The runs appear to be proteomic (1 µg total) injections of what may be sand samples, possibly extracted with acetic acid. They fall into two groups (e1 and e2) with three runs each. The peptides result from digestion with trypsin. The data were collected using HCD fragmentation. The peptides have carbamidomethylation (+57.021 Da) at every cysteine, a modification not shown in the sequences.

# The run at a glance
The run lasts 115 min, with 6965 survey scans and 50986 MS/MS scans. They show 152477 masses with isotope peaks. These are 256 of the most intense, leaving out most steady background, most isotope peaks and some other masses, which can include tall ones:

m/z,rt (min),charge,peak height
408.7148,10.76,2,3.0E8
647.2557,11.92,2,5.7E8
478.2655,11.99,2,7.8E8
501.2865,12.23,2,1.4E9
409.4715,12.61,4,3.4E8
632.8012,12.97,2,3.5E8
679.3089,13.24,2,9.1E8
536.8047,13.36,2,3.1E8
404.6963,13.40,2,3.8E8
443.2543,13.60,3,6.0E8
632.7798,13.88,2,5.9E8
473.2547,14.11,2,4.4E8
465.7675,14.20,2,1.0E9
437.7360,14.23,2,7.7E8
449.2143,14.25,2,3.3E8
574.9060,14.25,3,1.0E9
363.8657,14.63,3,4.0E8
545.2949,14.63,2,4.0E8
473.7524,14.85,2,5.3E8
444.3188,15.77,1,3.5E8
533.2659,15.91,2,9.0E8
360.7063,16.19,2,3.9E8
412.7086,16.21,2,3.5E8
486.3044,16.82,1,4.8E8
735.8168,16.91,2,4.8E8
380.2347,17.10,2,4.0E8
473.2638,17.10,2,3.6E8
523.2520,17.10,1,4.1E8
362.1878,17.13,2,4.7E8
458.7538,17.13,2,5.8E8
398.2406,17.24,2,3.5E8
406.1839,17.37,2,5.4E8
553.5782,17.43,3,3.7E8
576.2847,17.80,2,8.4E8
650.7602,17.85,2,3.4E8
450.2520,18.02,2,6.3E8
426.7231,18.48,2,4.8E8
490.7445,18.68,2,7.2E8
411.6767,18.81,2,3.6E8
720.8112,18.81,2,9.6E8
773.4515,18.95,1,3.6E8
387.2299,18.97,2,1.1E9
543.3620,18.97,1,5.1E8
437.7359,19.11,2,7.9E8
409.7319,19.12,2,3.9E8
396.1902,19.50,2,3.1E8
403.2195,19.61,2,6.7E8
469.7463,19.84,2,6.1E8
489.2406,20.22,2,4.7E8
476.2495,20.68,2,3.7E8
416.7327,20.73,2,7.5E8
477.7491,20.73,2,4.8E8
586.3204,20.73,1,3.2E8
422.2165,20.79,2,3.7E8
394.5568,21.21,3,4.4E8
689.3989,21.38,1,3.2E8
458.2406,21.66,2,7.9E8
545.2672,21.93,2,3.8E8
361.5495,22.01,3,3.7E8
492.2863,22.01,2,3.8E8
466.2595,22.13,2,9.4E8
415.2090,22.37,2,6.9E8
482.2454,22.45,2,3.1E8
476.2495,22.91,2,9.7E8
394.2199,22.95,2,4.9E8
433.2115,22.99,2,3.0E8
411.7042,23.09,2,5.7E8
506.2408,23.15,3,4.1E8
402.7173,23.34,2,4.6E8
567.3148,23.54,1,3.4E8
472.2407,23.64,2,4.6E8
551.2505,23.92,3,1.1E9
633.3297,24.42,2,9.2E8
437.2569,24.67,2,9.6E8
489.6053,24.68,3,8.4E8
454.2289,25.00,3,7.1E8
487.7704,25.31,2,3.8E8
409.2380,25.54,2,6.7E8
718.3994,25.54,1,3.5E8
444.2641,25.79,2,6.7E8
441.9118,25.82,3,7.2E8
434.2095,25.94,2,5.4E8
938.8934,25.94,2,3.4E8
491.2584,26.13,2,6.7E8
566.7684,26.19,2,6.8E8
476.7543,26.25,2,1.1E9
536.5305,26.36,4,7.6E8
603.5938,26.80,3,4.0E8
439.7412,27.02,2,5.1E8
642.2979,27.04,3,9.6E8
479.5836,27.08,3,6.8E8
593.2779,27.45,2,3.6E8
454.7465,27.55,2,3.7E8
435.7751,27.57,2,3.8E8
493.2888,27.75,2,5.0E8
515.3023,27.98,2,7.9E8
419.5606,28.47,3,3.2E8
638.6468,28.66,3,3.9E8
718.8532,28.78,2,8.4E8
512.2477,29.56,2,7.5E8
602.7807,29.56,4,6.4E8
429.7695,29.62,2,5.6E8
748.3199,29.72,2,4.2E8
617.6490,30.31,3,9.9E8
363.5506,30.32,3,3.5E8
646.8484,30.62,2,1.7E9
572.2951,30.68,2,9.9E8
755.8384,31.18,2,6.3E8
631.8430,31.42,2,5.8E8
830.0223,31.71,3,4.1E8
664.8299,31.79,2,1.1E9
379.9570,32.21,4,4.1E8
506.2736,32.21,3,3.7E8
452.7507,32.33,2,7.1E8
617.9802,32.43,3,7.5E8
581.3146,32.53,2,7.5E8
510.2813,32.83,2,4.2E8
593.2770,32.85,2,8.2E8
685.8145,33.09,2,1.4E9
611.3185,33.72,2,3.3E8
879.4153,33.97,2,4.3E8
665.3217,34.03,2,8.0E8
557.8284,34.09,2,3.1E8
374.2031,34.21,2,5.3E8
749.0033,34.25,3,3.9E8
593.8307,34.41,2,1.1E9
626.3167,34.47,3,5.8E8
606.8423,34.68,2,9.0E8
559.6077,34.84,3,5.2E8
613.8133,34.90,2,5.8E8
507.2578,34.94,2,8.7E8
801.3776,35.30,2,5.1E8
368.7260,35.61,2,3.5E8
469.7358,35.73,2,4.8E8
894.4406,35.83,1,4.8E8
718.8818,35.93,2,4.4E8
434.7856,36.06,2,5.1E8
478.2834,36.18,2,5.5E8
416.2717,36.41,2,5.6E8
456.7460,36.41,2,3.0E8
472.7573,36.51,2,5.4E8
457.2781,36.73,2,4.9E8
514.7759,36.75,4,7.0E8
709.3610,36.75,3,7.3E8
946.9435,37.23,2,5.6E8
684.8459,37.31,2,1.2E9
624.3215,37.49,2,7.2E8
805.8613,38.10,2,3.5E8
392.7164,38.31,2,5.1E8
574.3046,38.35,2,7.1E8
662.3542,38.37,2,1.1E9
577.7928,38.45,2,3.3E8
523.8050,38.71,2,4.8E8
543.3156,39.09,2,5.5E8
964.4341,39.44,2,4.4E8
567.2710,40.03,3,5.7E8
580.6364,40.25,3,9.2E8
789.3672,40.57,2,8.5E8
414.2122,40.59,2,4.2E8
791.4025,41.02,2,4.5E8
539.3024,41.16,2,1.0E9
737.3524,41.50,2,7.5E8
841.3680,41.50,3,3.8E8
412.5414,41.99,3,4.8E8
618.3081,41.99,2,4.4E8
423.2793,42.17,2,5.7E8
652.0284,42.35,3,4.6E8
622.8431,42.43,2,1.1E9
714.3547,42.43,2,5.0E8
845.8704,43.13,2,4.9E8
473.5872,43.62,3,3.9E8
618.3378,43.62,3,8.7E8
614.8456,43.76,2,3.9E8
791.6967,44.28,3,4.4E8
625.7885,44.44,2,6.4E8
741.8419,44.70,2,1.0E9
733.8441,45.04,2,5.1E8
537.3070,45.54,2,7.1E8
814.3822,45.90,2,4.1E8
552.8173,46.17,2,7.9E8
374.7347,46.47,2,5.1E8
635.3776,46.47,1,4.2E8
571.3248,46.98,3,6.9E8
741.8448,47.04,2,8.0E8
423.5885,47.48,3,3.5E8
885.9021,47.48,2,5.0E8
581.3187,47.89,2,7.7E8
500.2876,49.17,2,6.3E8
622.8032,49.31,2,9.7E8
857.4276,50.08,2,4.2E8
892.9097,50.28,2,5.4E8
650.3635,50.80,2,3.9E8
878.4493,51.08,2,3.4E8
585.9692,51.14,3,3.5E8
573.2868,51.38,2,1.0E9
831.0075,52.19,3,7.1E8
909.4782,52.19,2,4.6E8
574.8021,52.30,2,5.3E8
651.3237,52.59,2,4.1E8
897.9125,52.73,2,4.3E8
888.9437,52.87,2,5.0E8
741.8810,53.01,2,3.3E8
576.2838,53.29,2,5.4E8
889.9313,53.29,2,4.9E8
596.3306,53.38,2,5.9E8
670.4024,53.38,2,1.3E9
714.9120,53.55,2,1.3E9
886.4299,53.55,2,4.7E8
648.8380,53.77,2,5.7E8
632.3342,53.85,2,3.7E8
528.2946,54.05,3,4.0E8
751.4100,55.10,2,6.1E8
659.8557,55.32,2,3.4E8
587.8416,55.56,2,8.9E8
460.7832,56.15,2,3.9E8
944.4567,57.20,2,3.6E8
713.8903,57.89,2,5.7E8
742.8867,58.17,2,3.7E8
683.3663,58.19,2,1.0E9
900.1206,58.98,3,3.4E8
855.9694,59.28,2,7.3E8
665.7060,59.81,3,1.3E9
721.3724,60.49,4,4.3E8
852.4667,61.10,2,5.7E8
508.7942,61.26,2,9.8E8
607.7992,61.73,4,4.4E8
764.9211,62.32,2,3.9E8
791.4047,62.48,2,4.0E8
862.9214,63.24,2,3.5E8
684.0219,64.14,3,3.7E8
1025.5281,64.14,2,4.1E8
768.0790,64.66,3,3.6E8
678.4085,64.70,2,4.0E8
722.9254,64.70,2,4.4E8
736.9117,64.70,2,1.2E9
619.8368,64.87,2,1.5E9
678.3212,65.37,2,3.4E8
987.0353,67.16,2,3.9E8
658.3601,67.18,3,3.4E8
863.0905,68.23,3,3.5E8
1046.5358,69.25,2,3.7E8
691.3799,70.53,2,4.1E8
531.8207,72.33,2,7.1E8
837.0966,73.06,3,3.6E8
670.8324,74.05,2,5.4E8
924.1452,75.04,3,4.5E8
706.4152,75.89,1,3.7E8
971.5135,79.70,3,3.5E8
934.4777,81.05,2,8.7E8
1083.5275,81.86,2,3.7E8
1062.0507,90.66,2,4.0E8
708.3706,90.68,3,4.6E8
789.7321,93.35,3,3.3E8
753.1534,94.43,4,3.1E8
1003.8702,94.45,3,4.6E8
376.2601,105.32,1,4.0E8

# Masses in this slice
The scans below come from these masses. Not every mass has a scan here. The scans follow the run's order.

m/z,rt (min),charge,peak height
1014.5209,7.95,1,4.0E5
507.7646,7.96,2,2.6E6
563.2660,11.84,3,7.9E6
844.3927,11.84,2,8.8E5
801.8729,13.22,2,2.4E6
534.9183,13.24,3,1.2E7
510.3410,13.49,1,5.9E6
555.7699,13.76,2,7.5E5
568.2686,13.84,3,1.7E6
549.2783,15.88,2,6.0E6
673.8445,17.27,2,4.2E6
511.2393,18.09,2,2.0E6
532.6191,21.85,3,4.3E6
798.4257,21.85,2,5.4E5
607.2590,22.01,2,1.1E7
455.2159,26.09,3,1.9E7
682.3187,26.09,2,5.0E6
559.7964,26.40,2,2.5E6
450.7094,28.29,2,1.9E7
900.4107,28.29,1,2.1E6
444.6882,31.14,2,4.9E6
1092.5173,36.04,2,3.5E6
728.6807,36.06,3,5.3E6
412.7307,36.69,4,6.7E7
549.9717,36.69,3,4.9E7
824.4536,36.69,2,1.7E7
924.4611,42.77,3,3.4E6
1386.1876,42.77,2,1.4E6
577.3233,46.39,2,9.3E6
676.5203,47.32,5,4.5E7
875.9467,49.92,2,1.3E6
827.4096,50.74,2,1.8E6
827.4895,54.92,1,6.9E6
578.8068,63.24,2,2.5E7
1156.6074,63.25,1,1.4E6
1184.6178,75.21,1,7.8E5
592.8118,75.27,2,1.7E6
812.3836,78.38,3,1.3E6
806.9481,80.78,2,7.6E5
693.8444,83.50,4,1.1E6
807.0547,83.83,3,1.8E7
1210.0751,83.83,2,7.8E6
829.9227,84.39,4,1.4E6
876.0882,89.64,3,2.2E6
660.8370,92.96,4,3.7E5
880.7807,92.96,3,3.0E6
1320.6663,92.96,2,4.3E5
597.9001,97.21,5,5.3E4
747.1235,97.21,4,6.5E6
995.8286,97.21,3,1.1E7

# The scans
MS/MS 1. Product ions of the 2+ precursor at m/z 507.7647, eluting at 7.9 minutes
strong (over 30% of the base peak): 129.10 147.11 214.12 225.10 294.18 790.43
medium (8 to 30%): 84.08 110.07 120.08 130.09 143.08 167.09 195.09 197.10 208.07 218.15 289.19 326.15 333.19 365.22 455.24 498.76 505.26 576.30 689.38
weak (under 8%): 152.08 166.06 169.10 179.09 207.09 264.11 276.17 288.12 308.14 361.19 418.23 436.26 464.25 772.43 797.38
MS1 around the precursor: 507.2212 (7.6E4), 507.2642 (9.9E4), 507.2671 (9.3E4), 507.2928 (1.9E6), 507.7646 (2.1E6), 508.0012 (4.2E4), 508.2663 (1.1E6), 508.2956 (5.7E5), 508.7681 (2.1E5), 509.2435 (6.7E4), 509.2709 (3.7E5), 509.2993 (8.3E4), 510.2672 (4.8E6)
Ion assignments: y1 (147.11), y2 (218.15), y3 (289.19), y4 (418.23), y5 (505.26), y6 (576.30), y7 (689.38), y8 (790.43), y9^2 (464.25), b2 (225.10), b3 (326.15), b8 (797.38), y1-18 (129.10), y1-17 (130.09), y8-18 (772.43), y9-18^2 (455.24), b2-18 (207.09), b3-18 (308.14), a2 (197.10), precursor-18^2 (498.76), internal AA (143.08), internal ASE (288.12), Imm-K-17 (84.08), Imm-H (110.07)
Candidate: SHTLASEAAK
Estimated probability: 99%

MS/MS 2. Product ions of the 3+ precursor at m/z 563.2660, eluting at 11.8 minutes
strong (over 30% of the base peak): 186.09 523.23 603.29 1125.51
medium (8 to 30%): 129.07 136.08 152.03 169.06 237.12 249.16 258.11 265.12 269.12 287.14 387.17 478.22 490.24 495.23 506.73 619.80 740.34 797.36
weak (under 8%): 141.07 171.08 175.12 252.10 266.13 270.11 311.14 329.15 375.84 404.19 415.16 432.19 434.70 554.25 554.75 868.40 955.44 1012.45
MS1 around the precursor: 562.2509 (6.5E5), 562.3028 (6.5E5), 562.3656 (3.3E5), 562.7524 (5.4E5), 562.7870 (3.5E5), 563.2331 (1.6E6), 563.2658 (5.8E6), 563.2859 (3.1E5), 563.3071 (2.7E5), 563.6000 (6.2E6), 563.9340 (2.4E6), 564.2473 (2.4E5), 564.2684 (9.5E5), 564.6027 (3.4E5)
Ion assignments: y1 (175.12), y5 (490.24), y6 (603.29), y7 (740.34), y8 (797.36), y9 (868.40), y9^2 (434.70), y10 (955.44), y10^2 (478.22), y11 (1012.45), y11^2 (506.73), y12 (1125.51), y13^2 (619.80), b2 (186.09), b3 (287.14), y12-18^2 (554.25), b2-17 (169.06), b3-18 (269.12), b3-17 (270.11), b4-18 (432.19), internal AG (129.07), internal P(+15.99)G (171.08), internal TY-28 (237.12), internal P(+15.99)GS (258.11), internal TY (265.12), internal AGH (266.13), internal P(+15.99)GSA (329.15), internal P(+15.99)GSAGH (523.23), Imm-Y (136.08), y12-18^2 isotope (554.75)
Candidate: GQTYLP(+15.99)GSAGHP(+15.99)GNSGR
Estimated probability: 90%

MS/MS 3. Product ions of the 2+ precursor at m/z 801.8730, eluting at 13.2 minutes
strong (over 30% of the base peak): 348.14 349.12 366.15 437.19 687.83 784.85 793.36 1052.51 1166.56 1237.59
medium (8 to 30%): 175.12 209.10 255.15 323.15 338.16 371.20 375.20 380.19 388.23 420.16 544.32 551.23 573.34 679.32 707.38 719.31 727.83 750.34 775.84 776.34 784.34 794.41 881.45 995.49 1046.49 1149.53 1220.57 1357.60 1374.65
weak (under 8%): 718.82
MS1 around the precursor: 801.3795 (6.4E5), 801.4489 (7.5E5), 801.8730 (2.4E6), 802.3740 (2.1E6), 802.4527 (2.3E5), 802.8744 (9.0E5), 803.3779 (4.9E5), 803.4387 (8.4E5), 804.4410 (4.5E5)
Ion assignments: y1 (175.12), y3 (388.23), y5 (544.32), y6 (707.38), y7 (794.41), y8 (881.45), y9 (995.49), y10 (1052.51), y11 (1166.56), y12 (1237.59), y13 (1374.65), y13^2 (687.83), b3 (366.15), b4 (437.19), b5 (551.23), y3-17 (371.20), y11-17 (1149.53), y12-17 (1220.57), y13-17^2 (679.32), b3-18 (348.14), b3-17 (349.12), b4-17 (420.16), a3 (338.16), precursor-17^2 (793.36), internal HA (209.10), internal NHA (323.15)
Candidate: NNHANGNSSYGVNVR
Estimated probability: 99%

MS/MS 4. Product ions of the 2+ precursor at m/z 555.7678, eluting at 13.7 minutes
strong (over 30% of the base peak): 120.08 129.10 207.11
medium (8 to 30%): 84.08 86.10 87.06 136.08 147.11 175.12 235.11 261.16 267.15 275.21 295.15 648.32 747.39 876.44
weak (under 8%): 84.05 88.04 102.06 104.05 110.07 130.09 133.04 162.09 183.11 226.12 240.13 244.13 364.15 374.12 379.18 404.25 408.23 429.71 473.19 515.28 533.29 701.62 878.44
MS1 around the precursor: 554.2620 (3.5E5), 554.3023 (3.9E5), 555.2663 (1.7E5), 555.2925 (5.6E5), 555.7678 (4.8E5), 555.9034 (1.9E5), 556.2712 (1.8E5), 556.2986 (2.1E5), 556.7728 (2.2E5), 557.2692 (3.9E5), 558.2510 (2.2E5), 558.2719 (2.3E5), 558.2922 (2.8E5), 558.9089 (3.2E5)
Ion assignments: y1 (147.11), y2 (275.21), y3 (404.25), y4 (533.29), y4^2 (267.15), y5 (648.32), y6 (747.39), y7 (876.44), b2 (235.11), b3 (364.15), y1-18 (129.10), y1-17 (130.09), y4-18 (515.28), y7-18^2 (429.71), a2 (207.11), internal DEE (374.12), internal EVDE (473.19), Imm-E-18 (84.05), Imm-K-17 (84.08), Imm-D (88.04), Imm-E (102.06), Imm-F (120.08)
Candidate: SFEVDEEKK
Estimated probability: 90%

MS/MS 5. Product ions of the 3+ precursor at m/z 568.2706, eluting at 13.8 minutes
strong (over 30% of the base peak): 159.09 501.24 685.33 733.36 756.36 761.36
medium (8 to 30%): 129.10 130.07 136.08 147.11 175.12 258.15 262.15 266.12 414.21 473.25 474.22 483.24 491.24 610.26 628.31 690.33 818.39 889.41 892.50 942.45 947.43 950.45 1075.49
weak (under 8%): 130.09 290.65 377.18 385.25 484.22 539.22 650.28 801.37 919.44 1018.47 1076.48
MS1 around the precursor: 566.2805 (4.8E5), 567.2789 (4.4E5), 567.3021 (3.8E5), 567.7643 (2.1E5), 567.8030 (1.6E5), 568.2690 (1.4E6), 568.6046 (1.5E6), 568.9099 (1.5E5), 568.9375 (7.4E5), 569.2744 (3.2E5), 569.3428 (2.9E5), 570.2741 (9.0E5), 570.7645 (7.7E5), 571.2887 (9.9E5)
Ion assignments: y1 (147.11), y4 (491.24), y5 (628.31), y6 (685.33), y7 (756.36), y8 (942.45), b3 (414.21), b4 (501.24), b6 (761.36), b7 (947.43), b7^2 (474.22), b8 (1018.47), b9 (1075.49), y1-18 (129.10), y1-17 (130.09), y2-17 (258.15), b4-18 (483.24), b5-18^2 (290.65), a4 (473.25), a6 (733.36), a7 (919.44), internal AGH (266.12), Imm-Y (136.08), Imm-W (159.09)
Candidate: REQSPYWAGHSEQK
Estimated probability: 99%

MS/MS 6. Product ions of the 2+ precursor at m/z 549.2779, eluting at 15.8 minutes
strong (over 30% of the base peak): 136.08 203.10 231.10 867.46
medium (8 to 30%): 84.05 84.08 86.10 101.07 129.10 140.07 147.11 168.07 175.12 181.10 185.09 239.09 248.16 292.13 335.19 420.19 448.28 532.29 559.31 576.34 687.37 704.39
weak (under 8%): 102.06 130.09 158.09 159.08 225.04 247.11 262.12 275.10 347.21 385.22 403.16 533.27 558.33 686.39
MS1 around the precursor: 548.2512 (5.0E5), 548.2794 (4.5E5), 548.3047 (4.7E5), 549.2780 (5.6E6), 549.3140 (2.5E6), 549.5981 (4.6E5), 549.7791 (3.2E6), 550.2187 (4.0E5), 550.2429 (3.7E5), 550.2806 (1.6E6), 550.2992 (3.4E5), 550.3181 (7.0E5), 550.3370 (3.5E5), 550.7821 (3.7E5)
Ion assignments: y1 (147.11), y2 (248.16), y3 (335.19), y4 (448.28), y5 (576.34), y6 (704.39), y7 (867.46), b2 (231.10), y1-18 (129.10), y1-17 (130.09), y5-18 (558.33), y5-17 (559.31), y6-18 (686.39), y6-17 (687.37), a2 (203.10), internal YQ (292.13), internal YQQ (420.19), internal YQQL (533.27), Imm-E-18 (84.05), Imm-K-17 (84.08), Imm-L/I (86.10), Imm-Q (101.07), Imm-E (102.06), Imm-Y (136.08)
Candidate: TEYQQLSTK
Estimated probability: 99%

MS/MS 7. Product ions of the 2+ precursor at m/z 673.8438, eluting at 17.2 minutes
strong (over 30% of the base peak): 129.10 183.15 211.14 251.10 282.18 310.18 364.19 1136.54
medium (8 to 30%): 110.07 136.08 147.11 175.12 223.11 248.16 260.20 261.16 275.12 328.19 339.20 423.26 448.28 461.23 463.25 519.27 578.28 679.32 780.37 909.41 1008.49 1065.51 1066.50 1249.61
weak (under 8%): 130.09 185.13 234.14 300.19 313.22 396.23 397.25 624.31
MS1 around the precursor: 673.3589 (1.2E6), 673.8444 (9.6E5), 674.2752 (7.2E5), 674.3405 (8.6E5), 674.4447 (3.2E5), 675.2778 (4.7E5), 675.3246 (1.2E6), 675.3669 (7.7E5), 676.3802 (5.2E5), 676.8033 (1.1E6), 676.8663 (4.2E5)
Ion assignments: y1 (147.11), y2 (248.16), y4 (463.25), y5 (578.28), y6 (679.32), y7 (780.37), y8 (909.41), y9 (1008.49), y10 (1065.51), y11 (1136.54), y12 (1249.61), b2 (211.14), b3 (282.18), b4 (339.20), y1-18 (129.10), y1-17 (130.09), a2 (183.15), internal LA (185.13)
Candidate: PLAGVETTDSQTK
Estimated probability: 99%

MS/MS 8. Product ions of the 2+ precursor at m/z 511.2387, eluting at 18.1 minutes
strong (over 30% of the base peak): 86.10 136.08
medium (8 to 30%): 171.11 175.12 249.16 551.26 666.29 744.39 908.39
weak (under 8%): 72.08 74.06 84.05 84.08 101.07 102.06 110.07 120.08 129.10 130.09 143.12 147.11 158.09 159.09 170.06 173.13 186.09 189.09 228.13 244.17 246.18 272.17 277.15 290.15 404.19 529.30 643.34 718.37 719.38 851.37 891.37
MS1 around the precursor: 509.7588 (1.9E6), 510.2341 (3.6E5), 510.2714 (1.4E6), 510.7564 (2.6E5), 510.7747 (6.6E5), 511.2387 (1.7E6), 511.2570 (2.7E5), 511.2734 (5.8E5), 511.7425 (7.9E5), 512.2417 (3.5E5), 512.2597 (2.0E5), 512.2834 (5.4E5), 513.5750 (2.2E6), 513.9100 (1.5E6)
Ion assignments: y1 (175.12), y2 (290.15), y3 (404.19), y4 (551.26), y5 (666.29), y7 (851.37), y8 (908.39), b2 (171.11), b3 (228.13), y1-17 (158.09), y8-17 (891.37), a2 (143.12), internal GQ (186.09), Imm-Q-17 (84.05), Imm-L/I (86.10), Imm-Q (101.07), Imm-F (120.08)
Candidate: LGGQDFNDR
Estimated probability: 99%

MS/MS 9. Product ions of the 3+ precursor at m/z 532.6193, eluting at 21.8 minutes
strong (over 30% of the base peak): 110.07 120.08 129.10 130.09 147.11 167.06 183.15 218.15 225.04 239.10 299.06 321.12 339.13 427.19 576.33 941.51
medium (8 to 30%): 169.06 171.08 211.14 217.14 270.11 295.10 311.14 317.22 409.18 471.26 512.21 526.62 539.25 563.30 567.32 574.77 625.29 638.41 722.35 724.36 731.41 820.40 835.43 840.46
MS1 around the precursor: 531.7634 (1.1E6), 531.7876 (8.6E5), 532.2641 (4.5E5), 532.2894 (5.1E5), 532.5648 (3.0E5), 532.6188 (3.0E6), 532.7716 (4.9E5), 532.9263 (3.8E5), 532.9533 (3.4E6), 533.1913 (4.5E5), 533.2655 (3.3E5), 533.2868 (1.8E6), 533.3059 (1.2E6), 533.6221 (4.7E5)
Ion assignments: y1 (147.11), y2 (218.15), y3 (317.22), y8 (840.46), y9 (941.51), y9^2 (471.26), y11^2 (576.33), y1-18 (129.10), y1-17 (130.09), y11-18^2 (567.32), b2-17 (169.06), b3-17 (270.11), b5-18 (427.19), b11-18^2 (539.25), b12-18^2 (574.77), precursor-18^3 (526.62), Imm-H (110.07)
Candidate: QGTSAPLTSDHAIVAK
Estimated probability: 90%

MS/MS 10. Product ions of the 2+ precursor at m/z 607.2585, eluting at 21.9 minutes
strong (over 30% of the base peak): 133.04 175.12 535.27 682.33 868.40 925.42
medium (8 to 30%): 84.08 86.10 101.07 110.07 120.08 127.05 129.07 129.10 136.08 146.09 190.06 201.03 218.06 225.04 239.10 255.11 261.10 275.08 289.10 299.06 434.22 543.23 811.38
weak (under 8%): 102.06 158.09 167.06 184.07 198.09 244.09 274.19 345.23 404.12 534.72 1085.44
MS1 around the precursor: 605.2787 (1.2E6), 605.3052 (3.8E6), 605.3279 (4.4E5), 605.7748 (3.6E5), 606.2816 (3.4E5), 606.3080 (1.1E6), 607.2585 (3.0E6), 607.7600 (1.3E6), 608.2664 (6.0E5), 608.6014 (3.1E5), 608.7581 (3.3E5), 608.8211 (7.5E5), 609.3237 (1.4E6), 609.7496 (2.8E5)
Ion assignments: y1 (175.12), y2 (274.19), y3 (434.22), y4 (535.27), y5 (682.33), y6 (811.38), y7 (868.40), y8 (925.42), y9 (1085.44), y9^2 (543.23), b2 (129.07), b3 (289.10), y1-17 (158.09), a2 (101.07), a3 (261.10), internal GC-28 (190.06), internal GC (218.06), internal GGE (244.09), internal GCG (275.08), internal CGGE (404.12), Imm-E (102.06), Imm-F (120.08), Imm-C(cam) (133.04)
Candidate: AGCGGEFTCVR
Estimated probability: 99%

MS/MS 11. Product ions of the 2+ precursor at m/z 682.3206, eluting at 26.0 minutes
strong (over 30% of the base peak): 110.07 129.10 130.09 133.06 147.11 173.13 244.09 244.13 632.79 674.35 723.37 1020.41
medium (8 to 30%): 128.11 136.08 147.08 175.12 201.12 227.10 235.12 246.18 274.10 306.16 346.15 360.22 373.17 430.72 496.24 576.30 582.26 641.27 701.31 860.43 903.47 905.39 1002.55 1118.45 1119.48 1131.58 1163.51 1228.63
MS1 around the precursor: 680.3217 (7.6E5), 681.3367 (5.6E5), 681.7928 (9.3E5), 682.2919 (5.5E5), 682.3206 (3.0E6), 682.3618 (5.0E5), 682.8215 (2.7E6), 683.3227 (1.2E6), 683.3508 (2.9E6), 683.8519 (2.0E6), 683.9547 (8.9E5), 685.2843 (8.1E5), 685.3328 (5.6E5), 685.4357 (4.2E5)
Ion assignments: y1 (147.11), y2 (246.18), y3 (360.22), y5 (576.30), y6 (723.37), y7 (860.43), y7^2 (430.72), y8^2 (496.24), y10 (1163.51), y10^2 (582.26), y11^2 (632.79), b2 (201.12), b4 (373.17), b6 (641.27), b10 (1118.45), y1-18 (129.10), y1-17 (130.09), a2 (173.13), internal TGD (274.10), Imm-H (110.07)
Candidate: VTGDMHFTDNVK
Estimated probability: 99%

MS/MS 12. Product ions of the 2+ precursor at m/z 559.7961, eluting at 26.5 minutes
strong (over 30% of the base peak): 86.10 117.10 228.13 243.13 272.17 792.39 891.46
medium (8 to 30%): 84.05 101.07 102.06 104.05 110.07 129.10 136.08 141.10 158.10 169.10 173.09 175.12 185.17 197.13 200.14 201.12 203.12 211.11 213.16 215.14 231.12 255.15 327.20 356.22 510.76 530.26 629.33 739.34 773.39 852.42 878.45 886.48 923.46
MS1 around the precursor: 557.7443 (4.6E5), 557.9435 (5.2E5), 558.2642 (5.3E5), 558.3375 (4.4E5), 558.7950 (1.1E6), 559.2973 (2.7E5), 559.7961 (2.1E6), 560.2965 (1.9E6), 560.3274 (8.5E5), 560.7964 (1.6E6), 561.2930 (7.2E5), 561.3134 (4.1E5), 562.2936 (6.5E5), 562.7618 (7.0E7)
Ion assignments: y1 (175.12), y2 (272.17), y4 (530.26), y5 (629.33), y6 (792.39), y7 (891.46), b2 (228.13), b3 (327.20), y2-17 (255.15), b2-17 (211.11), a2 (200.14), Imm-E-18 (84.05), Imm-Q (101.07), Imm-E (102.06), Imm-Y (136.08)
Candidate: VQVYVEEPR
Estimated probability: 99%

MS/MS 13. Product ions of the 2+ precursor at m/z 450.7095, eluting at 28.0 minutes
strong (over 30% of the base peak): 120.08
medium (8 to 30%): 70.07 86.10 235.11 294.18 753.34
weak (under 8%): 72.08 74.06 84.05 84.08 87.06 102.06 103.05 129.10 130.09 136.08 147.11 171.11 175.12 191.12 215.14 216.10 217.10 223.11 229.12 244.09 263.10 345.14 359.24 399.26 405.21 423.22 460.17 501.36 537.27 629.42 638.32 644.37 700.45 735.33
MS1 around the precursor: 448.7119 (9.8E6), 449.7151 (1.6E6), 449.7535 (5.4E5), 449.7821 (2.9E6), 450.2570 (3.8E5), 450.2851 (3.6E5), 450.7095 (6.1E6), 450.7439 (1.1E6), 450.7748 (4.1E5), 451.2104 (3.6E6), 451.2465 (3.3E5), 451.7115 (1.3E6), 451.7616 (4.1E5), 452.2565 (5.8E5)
Ion assignments: y1 (147.11), y2 (294.18), y3 (423.22), y4 (537.27), y5 (638.32), y6 (753.34), b2 (263.10), y1-18 (129.10), y1-17 (130.09), y3-18 (405.21), y6-18 (735.33), a2 (235.11), internal TN (216.10), internal NE (244.09), internal TNE (345.14), internal DTNE (460.17), Imm-T (74.06), Imm-E-18 (84.05), Imm-K-17 (84.08), Imm-N (87.06), Imm-E (102.06), Imm-F (120.08)
Candidate: FDTNEFK
Estimated probability: 99%

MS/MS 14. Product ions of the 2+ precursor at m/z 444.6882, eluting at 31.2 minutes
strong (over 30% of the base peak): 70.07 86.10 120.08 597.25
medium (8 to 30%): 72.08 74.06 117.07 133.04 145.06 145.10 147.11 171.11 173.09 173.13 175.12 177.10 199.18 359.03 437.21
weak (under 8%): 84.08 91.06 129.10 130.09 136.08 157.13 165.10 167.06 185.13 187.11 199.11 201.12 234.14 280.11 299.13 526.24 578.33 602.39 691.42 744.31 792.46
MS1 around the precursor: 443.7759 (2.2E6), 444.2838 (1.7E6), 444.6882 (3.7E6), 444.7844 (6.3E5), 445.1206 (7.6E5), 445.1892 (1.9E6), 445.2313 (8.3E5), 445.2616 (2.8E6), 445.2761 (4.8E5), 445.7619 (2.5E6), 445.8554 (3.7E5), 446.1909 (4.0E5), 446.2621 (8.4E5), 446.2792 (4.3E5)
Ion assignments: y1 (175.12), y3 (437.21), y4 (597.25), y4^2 (299.13), y5 (744.31), b2 (145.06), a2 (117.07), Imm-F (120.08), Imm-C(cam) (133.04)
Candidate: SGFCFDR
Estimated probability: 98%

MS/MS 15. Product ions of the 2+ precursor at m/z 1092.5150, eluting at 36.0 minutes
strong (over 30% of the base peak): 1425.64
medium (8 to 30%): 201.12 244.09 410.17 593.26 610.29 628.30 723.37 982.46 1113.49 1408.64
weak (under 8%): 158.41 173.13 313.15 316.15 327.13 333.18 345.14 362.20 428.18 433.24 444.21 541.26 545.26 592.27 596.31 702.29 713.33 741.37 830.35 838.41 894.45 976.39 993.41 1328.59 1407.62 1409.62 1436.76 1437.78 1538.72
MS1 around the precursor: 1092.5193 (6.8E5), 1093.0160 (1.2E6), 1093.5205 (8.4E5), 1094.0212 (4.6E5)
Ion assignments: y3 (362.20), y4 (433.24), y5 (596.31), y7 (838.41), y9 (982.46), y10 (1113.49), y12 (1328.59), y13 (1425.64), y13^2 (713.33), y14 (1538.72), b2 (201.12), b3 (316.15), b4 (444.21), b5 (545.26), y13-18 (1407.62), y13-17 (1408.64), b6-18 (628.30), b7-18 (741.37), a2 (173.13), internal DQ (244.09), internal PSQ (313.15), internal DQT-18 (327.13), internal DQT (345.14)
Candidate: SIDQTTIPSQMGSNQYASQK
Estimated probability: 99%

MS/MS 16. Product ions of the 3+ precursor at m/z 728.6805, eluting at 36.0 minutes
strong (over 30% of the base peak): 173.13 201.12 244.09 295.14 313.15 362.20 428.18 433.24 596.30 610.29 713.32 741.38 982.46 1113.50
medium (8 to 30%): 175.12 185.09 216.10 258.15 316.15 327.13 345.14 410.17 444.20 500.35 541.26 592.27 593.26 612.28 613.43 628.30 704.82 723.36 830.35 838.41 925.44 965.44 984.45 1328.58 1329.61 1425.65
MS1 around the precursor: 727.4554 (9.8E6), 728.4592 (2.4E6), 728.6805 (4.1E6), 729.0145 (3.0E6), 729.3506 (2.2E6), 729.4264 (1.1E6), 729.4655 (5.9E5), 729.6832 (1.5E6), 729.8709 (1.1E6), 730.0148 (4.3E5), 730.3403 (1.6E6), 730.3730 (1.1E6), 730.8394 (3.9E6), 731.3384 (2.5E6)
The same neutral mass as scan 15, in a different charge state and at about the same time. Recurring here: that scan's y3, y4, y5, y7, y9, y10, y13 and y13^2.
Ion assignments: y3 (362.20), y4 (433.24), y5 (596.30), y7 (838.41), y8 (925.44), y9 (982.46), y10 (1113.50), y13 (1425.65), y13^2 (713.32), b2 (201.12), b3 (316.15), y2-17 (258.15), y9-17 (965.44), y11-18^2 (612.28), y13-17^2 (704.82), b6-18 (628.30), b7-18 (741.38), b13-17 (1329.61), a2 (173.13), internal PS (185.09), internal SQ (216.10), internal DQ (244.09), internal PSQ-18 (295.14), internal PSQ (313.15), internal DQT-18 (327.13), internal DQT (345.14)
Candidate: SIDQTTIPSQMGSNQYASQK
Estimated probability: 99%

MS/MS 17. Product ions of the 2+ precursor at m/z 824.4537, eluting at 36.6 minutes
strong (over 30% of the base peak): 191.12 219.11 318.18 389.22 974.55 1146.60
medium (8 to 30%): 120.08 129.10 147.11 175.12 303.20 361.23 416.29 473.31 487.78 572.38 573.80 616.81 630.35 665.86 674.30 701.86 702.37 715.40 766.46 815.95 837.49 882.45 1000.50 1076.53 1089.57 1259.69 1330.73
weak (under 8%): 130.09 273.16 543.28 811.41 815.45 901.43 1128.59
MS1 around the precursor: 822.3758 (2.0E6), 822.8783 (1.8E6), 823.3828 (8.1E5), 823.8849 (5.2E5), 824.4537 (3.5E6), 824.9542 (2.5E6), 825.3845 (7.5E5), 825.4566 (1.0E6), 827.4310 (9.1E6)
Ion assignments: y1 (147.11), y3 (303.20), y4 (416.29), y5 (473.31), y6 (572.38), y8 (766.46), y9 (837.49), y10 (974.55), y10^2 (487.78), y11 (1089.57), y12 (1146.60), y12^2 (573.80), y13 (1259.69), y13^2 (630.35), y14 (1330.73), y14^2 (665.86), y15^2 (715.40), b2 (219.11), b3 (318.18), b4 (389.22), b8 (811.41), b9 (882.45), b11 (1076.53), b13^2 (616.81), b15^2 (701.86), y1-18 (129.10), y1-17 (130.09), y12-18 (1128.59), a2 (191.12), a4 (361.23), precursor-18^2 (815.45), Imm-F (120.08), b15^2 isotope (702.37), precursor-18^2 isotope (815.95)
Candidate: AFVAIGDHAGHVGLGVK
Estimated probability: 99%

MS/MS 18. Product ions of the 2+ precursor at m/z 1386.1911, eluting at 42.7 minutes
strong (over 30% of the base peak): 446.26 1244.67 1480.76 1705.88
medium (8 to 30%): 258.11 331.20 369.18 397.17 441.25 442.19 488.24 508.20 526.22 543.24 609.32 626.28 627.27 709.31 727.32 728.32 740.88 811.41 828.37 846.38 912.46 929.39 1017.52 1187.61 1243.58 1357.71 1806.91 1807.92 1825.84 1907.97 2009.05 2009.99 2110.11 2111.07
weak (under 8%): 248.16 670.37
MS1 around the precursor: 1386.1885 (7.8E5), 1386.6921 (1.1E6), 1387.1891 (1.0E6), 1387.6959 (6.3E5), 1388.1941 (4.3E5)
Ion assignments: y2 (248.16), y4 (446.26), y5 (609.32), y7 (811.41), y8 (912.46), y10 (1187.61), y13 (1480.76), y13^2 (740.88), y15 (1705.88), y16 (1806.91), y17 (1907.97), y18 (2009.05), y19 (2110.11), b2 (258.11), y3-18 (331.20), b4-18 (442.19), b5-18 (543.24), b8-18 (846.38), internal PPVF (441.25), y16 isotope (1807.92)
Candidate: QETTTTTTTTPQPPVFQTTTYPTTK
Estimated probability: 99%

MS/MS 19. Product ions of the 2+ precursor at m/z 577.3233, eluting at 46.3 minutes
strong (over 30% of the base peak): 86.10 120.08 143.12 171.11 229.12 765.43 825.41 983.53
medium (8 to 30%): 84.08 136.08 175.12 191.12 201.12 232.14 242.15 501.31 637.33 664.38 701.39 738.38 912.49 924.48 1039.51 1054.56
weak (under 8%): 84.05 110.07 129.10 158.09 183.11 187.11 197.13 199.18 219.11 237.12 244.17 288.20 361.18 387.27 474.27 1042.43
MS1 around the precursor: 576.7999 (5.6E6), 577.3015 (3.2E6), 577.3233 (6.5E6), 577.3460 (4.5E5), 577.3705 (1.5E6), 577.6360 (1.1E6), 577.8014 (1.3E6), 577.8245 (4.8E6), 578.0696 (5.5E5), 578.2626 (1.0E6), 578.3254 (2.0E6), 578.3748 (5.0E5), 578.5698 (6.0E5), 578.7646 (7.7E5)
Ion assignments: y1 (175.12), y2 (288.20), y3 (387.27), y4 (501.31), y5 (664.38), y6 (765.43), y7 (912.49), y8 (983.53), y9 (1054.56), b2 (171.11), b3 (242.15), y1-17 (158.09), a2 (143.12), internal AF-28 (191.12), internal AF (219.11), Imm-L/I (86.10), Imm-F (120.08), Imm-Y (136.08)
Candidate: VAAFTYNVLR
Estimated probability: 99%

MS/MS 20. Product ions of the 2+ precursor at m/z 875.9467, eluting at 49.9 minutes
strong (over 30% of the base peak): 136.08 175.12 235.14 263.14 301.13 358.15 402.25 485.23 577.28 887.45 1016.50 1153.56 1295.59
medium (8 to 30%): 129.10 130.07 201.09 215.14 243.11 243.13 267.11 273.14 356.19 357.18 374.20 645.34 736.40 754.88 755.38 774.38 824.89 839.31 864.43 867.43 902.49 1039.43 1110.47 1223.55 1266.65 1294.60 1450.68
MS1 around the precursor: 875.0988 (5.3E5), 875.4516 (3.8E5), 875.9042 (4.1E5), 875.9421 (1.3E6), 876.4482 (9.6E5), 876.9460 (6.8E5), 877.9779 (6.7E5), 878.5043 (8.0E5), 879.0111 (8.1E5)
Ion assignments: y1 (175.12), y3 (402.25), y5 (645.34), y6 (774.38), y7 (887.45), y8 (1016.50), y9 (1153.56), y9^2 (577.28), y10 (1266.65), y12^2 (754.88), b2 (243.13), b3 (357.18), b4 (485.23), b7 (864.43), a2 (215.14), precursor-17^2 (867.43), internal NQ (243.11), internal HE (267.11), internal NQL (356.19), y12^2 isotope (755.38)
Candidate: LENQLHELEQDLNR
Estimated probability: 90%

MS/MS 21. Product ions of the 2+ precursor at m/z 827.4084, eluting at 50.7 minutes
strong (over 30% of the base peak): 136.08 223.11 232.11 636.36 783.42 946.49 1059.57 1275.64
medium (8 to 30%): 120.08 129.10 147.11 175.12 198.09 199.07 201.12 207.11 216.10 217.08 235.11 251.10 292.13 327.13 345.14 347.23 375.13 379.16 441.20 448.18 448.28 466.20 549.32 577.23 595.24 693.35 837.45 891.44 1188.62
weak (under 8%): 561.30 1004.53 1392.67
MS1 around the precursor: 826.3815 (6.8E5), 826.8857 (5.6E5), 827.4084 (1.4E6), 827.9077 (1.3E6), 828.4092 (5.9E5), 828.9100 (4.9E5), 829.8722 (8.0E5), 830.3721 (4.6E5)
Ion assignments: y1 (147.11), y3 (347.23), y4 (448.28), y5 (549.32), y6 (636.36), y7 (783.42), y8 (946.49), y9 (1059.57), y10 (1188.62), y11 (1275.64), b2 (251.10), b3 (379.16), b4 (466.20), b5 (595.24), y1-18 (129.10), y12-18^2 (693.35), b4-18 (448.18), b5-18 (577.23), a2 (223.11), internal QS-18 (198.09), internal SE-18 (199.07), internal SL (201.12), internal FS-28 (207.11), internal QS (216.10), internal SE (217.08), internal FS (235.11), internal YQ (292.13), internal QSE-18 (327.13), internal QSE (345.14), Imm-F (120.08), Imm-Y (136.08)
Candidate: SYQSEIYFSTTSLK
Estimated probability: 99%

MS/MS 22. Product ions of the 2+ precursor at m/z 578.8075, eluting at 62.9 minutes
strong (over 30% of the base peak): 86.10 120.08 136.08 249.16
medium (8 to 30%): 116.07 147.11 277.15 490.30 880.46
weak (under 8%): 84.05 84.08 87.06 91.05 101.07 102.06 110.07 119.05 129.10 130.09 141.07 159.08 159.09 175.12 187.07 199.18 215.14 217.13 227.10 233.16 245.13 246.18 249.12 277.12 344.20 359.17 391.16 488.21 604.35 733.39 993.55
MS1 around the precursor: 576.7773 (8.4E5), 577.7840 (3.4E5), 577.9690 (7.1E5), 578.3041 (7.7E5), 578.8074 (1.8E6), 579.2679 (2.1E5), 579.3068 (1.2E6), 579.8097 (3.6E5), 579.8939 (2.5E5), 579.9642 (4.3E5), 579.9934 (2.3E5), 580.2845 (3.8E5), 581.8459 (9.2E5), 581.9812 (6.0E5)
Ion assignments: y1 (147.11), y2 (246.18), y4 (490.30), y5 (604.35), y6 (733.39), y7 (880.46), y8 (993.55), b2 (277.15), y1-18 (129.10), y1-17 (130.09), a2 (249.16), internal PF-28 (217.13), internal PF (245.13), internal FE-28 (249.12), internal FE (277.12), internal PFV (344.20), internal NPF (359.17), internal FEN (391.16), Imm-E-18 (84.05), Imm-K-17 (84.08), Imm-L/I (86.10), Imm-N (87.06), Imm-E (102.06), Imm-F (120.08), Imm-Y (136.08)
Candidate: YLFENPFVK
Estimated probability: 99%

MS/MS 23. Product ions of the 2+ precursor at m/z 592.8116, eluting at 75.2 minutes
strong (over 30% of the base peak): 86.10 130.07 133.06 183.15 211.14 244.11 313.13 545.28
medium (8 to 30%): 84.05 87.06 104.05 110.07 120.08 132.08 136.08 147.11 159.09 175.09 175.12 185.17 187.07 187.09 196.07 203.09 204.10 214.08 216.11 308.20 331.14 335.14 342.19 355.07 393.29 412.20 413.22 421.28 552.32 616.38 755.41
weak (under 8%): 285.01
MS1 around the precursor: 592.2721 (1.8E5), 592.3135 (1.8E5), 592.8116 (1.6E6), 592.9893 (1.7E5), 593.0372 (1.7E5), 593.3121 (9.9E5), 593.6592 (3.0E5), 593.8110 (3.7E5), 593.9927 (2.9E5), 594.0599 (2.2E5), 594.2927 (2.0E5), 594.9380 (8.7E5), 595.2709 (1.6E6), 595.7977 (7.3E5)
Ion assignments: y1 (133.06), y2 (204.10), y3 (335.14), y5 (545.28), y7 (755.41), b2 (244.11), b3 (331.14), y2-17 (187.07), b3-18 (313.13), b4-18 (412.20), a2 (216.11), internal MA-28 (175.09), internal PL-28 (183.15), internal MA (203.09), internal PL (211.14), internal PLP (308.20), internal PIM (342.19), internal PIMA (413.22), internal PLPI (421.28), internal PLPIM (552.32), Imm-L/I (86.10), Imm-N (87.06), Imm-M (104.05), Imm-W (159.09)
Candidate: GWSVPLPIMAN
Estimated probability: 99%

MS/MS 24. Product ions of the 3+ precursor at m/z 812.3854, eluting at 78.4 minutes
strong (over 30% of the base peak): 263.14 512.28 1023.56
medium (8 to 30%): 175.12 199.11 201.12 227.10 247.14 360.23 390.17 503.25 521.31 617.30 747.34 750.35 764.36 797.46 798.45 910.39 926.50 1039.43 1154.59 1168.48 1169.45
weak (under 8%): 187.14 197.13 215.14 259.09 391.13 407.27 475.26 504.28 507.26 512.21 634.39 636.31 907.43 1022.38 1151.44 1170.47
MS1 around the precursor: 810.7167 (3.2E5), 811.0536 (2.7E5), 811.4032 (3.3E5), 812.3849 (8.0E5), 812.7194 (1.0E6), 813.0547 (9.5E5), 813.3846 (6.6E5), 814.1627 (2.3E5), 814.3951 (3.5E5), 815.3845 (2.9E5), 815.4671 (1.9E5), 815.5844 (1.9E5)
Ion assignments: y3 (407.27), y4 (521.31), y5 (634.39), y6 (797.46), y7 (926.50), y8 (1023.56), y8^2 (512.28), y9 (1154.59), b2 (247.14), b3 (360.23), b4 (507.26), b5 (636.31), b6 (750.35), b7 (910.39), b8 (1039.43), b9 (1168.48), y4-17 (504.28), b8-17 (1022.38), b9-17 (1151.44), internal PE-28 (199.11), internal PE (227.10), internal EE (259.09), internal PEY (390.17), internal M(+15.99)EN (391.13), internal PEYL (503.25), internal PEYLN (617.30), internal PEYLNF (764.36)
Candidate: VFIM(+15.99)ENCEELMPEYLNFIK
Estimated probability: 99%

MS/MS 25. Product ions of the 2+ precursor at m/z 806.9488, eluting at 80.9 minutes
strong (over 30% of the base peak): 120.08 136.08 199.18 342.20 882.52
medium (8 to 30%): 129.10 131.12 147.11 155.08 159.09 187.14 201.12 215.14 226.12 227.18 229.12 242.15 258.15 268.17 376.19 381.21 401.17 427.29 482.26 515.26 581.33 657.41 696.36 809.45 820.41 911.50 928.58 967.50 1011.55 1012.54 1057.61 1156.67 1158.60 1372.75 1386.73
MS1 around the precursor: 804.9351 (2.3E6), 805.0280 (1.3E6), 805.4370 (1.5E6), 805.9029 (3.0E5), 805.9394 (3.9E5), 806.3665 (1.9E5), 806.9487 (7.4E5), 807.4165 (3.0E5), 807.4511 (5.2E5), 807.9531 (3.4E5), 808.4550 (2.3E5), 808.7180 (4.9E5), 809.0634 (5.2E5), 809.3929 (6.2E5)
Ion assignments: y1 (147.11), y3 (381.21), y4 (482.26), y5 (581.33), y6 (696.36), y7 (809.45), y9 (1011.55), y10 (1158.60), y12 (1386.73), b2 (227.18), b3 (342.20), y1-18 (129.10), a2 (199.18), internal TI-28 (187.14), internal VT (201.12), internal TI (215.14), internal ID (229.12), internal DLF (376.19), Imm-F (120.08)
Candidate: IIDLFTTIDVTSFK
Estimated probability: 99%

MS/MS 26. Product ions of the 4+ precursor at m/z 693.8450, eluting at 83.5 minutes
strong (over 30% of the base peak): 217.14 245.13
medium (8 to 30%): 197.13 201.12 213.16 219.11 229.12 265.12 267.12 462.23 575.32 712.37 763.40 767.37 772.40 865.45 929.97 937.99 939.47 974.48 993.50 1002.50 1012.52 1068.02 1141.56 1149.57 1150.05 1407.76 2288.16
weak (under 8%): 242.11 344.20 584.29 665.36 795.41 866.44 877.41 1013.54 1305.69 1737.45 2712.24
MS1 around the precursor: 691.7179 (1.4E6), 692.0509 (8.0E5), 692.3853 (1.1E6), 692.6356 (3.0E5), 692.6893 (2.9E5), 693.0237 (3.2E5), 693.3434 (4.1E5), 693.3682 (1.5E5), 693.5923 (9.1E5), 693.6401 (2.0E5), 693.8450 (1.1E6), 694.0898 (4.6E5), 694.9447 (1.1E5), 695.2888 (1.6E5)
Ion assignments: y3 (462.23), y4 (575.32), y5 (712.37), y10 (1305.69), y12^2 (772.40), y15^2 (937.99), y16^2 (1002.50), y17^2 (1068.02), y18^2 (1149.57), b2 (245.13), b3 (344.20), y12-18^2 (763.40), y16-18^2 (993.50), a2 (217.14), internal VE-28 (201.12), internal LV (213.16), internal VE (229.12)
Candidate: MLVEYMESMIHTHTELLHLWEK with an M+2 precursor
Estimated probability: 99%

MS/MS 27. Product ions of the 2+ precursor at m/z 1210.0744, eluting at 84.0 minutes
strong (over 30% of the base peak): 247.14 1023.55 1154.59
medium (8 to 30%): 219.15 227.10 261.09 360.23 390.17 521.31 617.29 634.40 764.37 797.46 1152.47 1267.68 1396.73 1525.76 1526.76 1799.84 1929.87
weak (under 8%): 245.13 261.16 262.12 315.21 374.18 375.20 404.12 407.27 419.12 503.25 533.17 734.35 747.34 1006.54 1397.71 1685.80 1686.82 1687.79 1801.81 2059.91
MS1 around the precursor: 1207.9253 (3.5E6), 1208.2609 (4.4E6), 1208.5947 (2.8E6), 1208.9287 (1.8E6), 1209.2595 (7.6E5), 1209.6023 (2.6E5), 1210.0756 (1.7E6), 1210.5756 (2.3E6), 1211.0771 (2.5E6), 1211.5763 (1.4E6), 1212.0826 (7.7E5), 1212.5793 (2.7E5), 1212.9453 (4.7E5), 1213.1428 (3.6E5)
Against scan 24, the neutral mass is about 16.00 Da lighter. Shared peaks include that scan's b2, b3, y3, y4, y5, y6, y8 and y9. Moved by the same mass: that scan's b6 to 734.35, b9 to 1152.47.
Ion assignments: y3 (407.27), y4 (521.31), y5 (634.40), y6 (797.46), y8 (1023.55), y9 (1154.59), y10 (1267.68), y11 (1396.73), y12 (1525.76), y13 (1685.80), y14 (1799.84), y16 (2059.91), b2 (247.14), b3 (360.23), b6 (734.35), b9 (1152.47), a2 (219.15), internal PE (227.10), internal IM (245.13), internal ME (261.09), internal FI (261.16), internal NF (262.12), internal IME (374.18), internal LNF (375.20), internal PEY (390.17), internal ENC (404.12), internal CEE (419.12), internal PEYL (503.25), internal ENCE (533.17), internal PEYLN (617.29), internal PEYLNF (764.37), y12 isotope (1526.76)
Candidate: VFIMENCEELMPEYLNFIK
Estimated probability: 99%

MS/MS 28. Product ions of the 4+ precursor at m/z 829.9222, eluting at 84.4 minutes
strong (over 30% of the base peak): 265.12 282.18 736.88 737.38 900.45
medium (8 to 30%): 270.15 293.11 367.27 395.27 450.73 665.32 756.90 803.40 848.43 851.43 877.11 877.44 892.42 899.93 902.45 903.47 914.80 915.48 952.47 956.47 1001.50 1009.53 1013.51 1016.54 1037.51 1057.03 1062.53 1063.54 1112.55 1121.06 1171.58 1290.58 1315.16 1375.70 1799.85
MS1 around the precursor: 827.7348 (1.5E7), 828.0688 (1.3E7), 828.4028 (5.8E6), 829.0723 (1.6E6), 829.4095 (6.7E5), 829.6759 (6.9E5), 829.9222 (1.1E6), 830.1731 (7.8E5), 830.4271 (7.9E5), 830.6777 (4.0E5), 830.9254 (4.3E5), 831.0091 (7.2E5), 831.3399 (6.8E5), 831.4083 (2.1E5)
Ion assignments: y7 (803.40), y8 (900.45), y8^2 (450.73), y9 (1037.51), y15^2 (899.93), y16^2 (956.47), y19^2 (1121.06), y20^2 (1171.58), y23^2 (1315.16), y23^3 (877.11), y24^3 (914.80), b2 (293.11), y11-18^2 (665.32), y19-17^2 (1112.55), a2 (265.12), internal PAL (282.18), internal PALI (395.27), y23^3 isotope (877.44)
Candidate: YEPALISSLTETVIHSNLFYHPPPTMTEK with an M+1 precursor
Estimated probability: 90%

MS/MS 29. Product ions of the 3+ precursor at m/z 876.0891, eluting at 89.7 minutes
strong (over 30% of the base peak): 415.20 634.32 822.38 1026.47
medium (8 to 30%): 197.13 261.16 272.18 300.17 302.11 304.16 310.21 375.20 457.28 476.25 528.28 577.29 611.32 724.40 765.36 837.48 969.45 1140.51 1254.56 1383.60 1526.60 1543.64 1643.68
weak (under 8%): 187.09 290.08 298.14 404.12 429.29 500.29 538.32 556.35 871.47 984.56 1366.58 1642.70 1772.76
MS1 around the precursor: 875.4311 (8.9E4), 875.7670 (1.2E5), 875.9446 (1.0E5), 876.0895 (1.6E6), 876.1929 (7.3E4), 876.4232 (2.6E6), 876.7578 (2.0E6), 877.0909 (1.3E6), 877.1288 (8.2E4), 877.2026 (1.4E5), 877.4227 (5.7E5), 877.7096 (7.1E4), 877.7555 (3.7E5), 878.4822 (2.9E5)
Ion assignments: y2 (304.16), y3 (375.20), y4 (476.25), y5 (577.29), y6 (634.32), y7 (765.36), y8 (822.38), y9 (969.45), y10 (1026.47), y11 (1140.51), y12 (1254.56), y13 (1383.60), y14 (1543.64), y15 (1642.70), b2 (300.17), b3 (415.20), b4 (528.28), b6 (724.40), b7 (837.48), b8 (984.56), y13-17 (1366.58), y14-17 (1526.60), a2 (272.18), a4 (500.29), internal PV (197.13), internal LF (261.16), internal CE (290.08), internal WD (302.11), internal LPV (310.21), internal CEN (404.12), internal PVLF (457.28), internal PVLFV (556.35)
Candidate: LWDLPVLFVCENNGFGMGTTAER
Estimated probability: 99%

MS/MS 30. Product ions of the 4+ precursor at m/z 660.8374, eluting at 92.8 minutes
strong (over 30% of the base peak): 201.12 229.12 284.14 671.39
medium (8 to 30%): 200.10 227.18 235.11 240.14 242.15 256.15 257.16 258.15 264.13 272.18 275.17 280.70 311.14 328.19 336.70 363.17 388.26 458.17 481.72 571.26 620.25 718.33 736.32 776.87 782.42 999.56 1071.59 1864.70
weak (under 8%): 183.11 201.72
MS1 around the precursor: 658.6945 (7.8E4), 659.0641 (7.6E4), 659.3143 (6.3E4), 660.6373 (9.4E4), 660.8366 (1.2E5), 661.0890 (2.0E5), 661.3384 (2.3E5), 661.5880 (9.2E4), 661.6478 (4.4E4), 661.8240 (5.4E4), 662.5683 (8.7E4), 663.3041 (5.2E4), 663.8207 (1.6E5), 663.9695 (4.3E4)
Ion assignments: y2 (275.17), y3 (388.26), y5 (671.39), y8 (999.56), b2 (229.12), b3 (328.19), y2-18 (257.16), y2-17 (258.15), y6-17 (782.42), a2 (201.12), internal AQ (200.10), internal YA (235.11), internal IQ (242.15), internal PW-28 (256.15), internal PW (284.14), internal YAQ (363.17), internal PDMN (458.17), internal PDMNL (571.26), internal PDMNLF (718.33)
Candidate: DLVPDMNLFYAQYASIQPWIQK
Estimated probability: 90%

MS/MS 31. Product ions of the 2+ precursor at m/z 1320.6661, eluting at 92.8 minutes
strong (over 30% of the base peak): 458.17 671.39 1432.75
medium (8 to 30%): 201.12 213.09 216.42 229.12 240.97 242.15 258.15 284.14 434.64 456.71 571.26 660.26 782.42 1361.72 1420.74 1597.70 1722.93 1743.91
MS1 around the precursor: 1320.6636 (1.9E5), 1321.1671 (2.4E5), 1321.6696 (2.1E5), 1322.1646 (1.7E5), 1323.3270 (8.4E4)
Ion assignments: y5 (671.39), y11 (1361.72), y12 (1432.75), b2 (229.12), y2-17 (258.15), y6-17 (782.42), a2 (201.12), internal PD (213.09), internal IQ (242.15), internal PW (284.14), internal PDMN (458.17)
Candidate: DLVPDMNLFYAQYASIQPWIQK
Estimated probability: 60%

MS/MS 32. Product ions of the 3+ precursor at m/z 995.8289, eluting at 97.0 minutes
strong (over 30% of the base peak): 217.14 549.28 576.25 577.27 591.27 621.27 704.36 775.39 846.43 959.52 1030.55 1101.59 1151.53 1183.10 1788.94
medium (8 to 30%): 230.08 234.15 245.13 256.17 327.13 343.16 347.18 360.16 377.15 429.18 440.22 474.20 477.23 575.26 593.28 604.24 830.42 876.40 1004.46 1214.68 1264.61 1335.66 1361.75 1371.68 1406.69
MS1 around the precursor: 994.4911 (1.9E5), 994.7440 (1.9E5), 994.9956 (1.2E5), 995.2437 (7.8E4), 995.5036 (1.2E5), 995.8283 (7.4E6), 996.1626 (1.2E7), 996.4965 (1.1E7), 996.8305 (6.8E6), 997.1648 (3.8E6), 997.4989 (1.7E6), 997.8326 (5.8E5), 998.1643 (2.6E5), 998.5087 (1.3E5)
Ion assignments: y2 (234.15), y4 (477.23), y5 (591.27), y6 (704.36), y7 (775.39), y8 (846.43), y9 (959.52), y10 (1030.55), y11 (1101.59), y12 (1214.68), y13 (1361.75), y17 (1788.94), y22^2 (1183.10), b2 (245.13), b3 (360.16), b4 (474.20), b5 (621.27), b5-17 (604.24), a2 (217.14), a5 (593.28), internal DN (230.08), internal IAA (256.17), internal PDN (327.13), internal LDN (343.16), internal DNF (377.15), internal PDNL (440.22), internal PDNLH (577.27)
Candidate: MLDNFPDNLHPMAQFIAAIAALNNESK
Estimated probability: 99%

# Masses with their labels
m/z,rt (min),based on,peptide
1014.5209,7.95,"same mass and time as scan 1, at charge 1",SHTLASEAAK
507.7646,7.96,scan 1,SHTLASEAAK
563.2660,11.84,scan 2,GQTYLP(+15.99)GSAGHP(+15.99)GNSGR
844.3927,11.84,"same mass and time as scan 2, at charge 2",GQTYLP(+15.99)GSAGHP(+15.99)GNSGR
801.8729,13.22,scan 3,NNHANGNSSYGVNVR
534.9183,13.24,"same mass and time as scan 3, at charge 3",NNHANGNSSYGVNVR
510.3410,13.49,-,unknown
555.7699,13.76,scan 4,SFEVDEEKK
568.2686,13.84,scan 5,REQSPYWAGHSEQK
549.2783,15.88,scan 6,TEYQQLSTK
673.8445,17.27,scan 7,PLAGVETTDSQTK
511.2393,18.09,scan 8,LGGQDFNDR
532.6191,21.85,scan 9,QGTSAPLTSDHAIVAK
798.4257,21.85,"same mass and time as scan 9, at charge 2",QGTSAPLTSDHAIVAK
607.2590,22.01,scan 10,AGCGGEFTCVR
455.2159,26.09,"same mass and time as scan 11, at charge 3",VTGDMHFTDNVK
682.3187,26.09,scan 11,VTGDMHFTDNVK
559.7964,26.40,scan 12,VQVYVEEPR
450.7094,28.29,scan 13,FDTNEFK
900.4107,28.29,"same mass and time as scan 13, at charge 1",FDTNEFK
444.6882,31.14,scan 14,SGFCFDR
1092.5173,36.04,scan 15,SIDQTTIPSQMGSNQYASQK
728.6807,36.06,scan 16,SIDQTTIPSQMGSNQYASQK
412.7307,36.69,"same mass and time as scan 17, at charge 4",AFVAIGDHAGHVGLGVK
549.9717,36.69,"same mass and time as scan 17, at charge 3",AFVAIGDHAGHVGLGVK
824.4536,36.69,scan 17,AFVAIGDHAGHVGLGVK
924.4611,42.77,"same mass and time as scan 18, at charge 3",QETTTTTTTTPQPPVFQTTTYPTTK
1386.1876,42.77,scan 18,QETTTTTTTTPQPPVFQTTTYPTTK
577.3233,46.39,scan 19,VAAFTYNVLR
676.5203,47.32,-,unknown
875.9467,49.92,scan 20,LENQLHELEQDLNR
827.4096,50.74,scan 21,SYQSEIYFSTTSLK
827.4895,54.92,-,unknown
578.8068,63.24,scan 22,YLFENPFVK
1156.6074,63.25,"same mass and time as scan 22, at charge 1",YLFENPFVK
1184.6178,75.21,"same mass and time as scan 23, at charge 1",GWSVPLPIMAN
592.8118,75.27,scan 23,GWSVPLPIMAN
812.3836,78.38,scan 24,VFIM(+15.99)ENCEELMPEYLNFIK
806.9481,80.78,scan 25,IIDLFTTIDVTSFK
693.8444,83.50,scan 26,MLVEYMESMIHTHTELLHLWEK with an M+2 precursor
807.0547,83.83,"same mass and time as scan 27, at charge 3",VFIMENCEELMPEYLNFIK
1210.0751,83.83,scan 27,VFIMENCEELMPEYLNFIK
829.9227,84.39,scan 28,YEPALISSLTETVIHSNLFYHPPPTMTEK with an M+1 precursor
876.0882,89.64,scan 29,LWDLPVLFVCENNGFGMGTTAER
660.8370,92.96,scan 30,DLVPDMNLFYAQYASIQPWIQK
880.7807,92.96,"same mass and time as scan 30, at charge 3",DLVPDMNLFYAQYASIQPWIQK
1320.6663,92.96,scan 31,DLVPDMNLFYAQYASIQPWIQK (uncertain)
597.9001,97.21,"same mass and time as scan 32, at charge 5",MLDNFPDNLHPMAQFIAAIAALNNESK
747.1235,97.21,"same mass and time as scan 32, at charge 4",MLDNFPDNLHPMAQFIAAIAALNNESK
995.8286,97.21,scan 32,MLDNFPDNLHPMAQFIAAIAALNNESK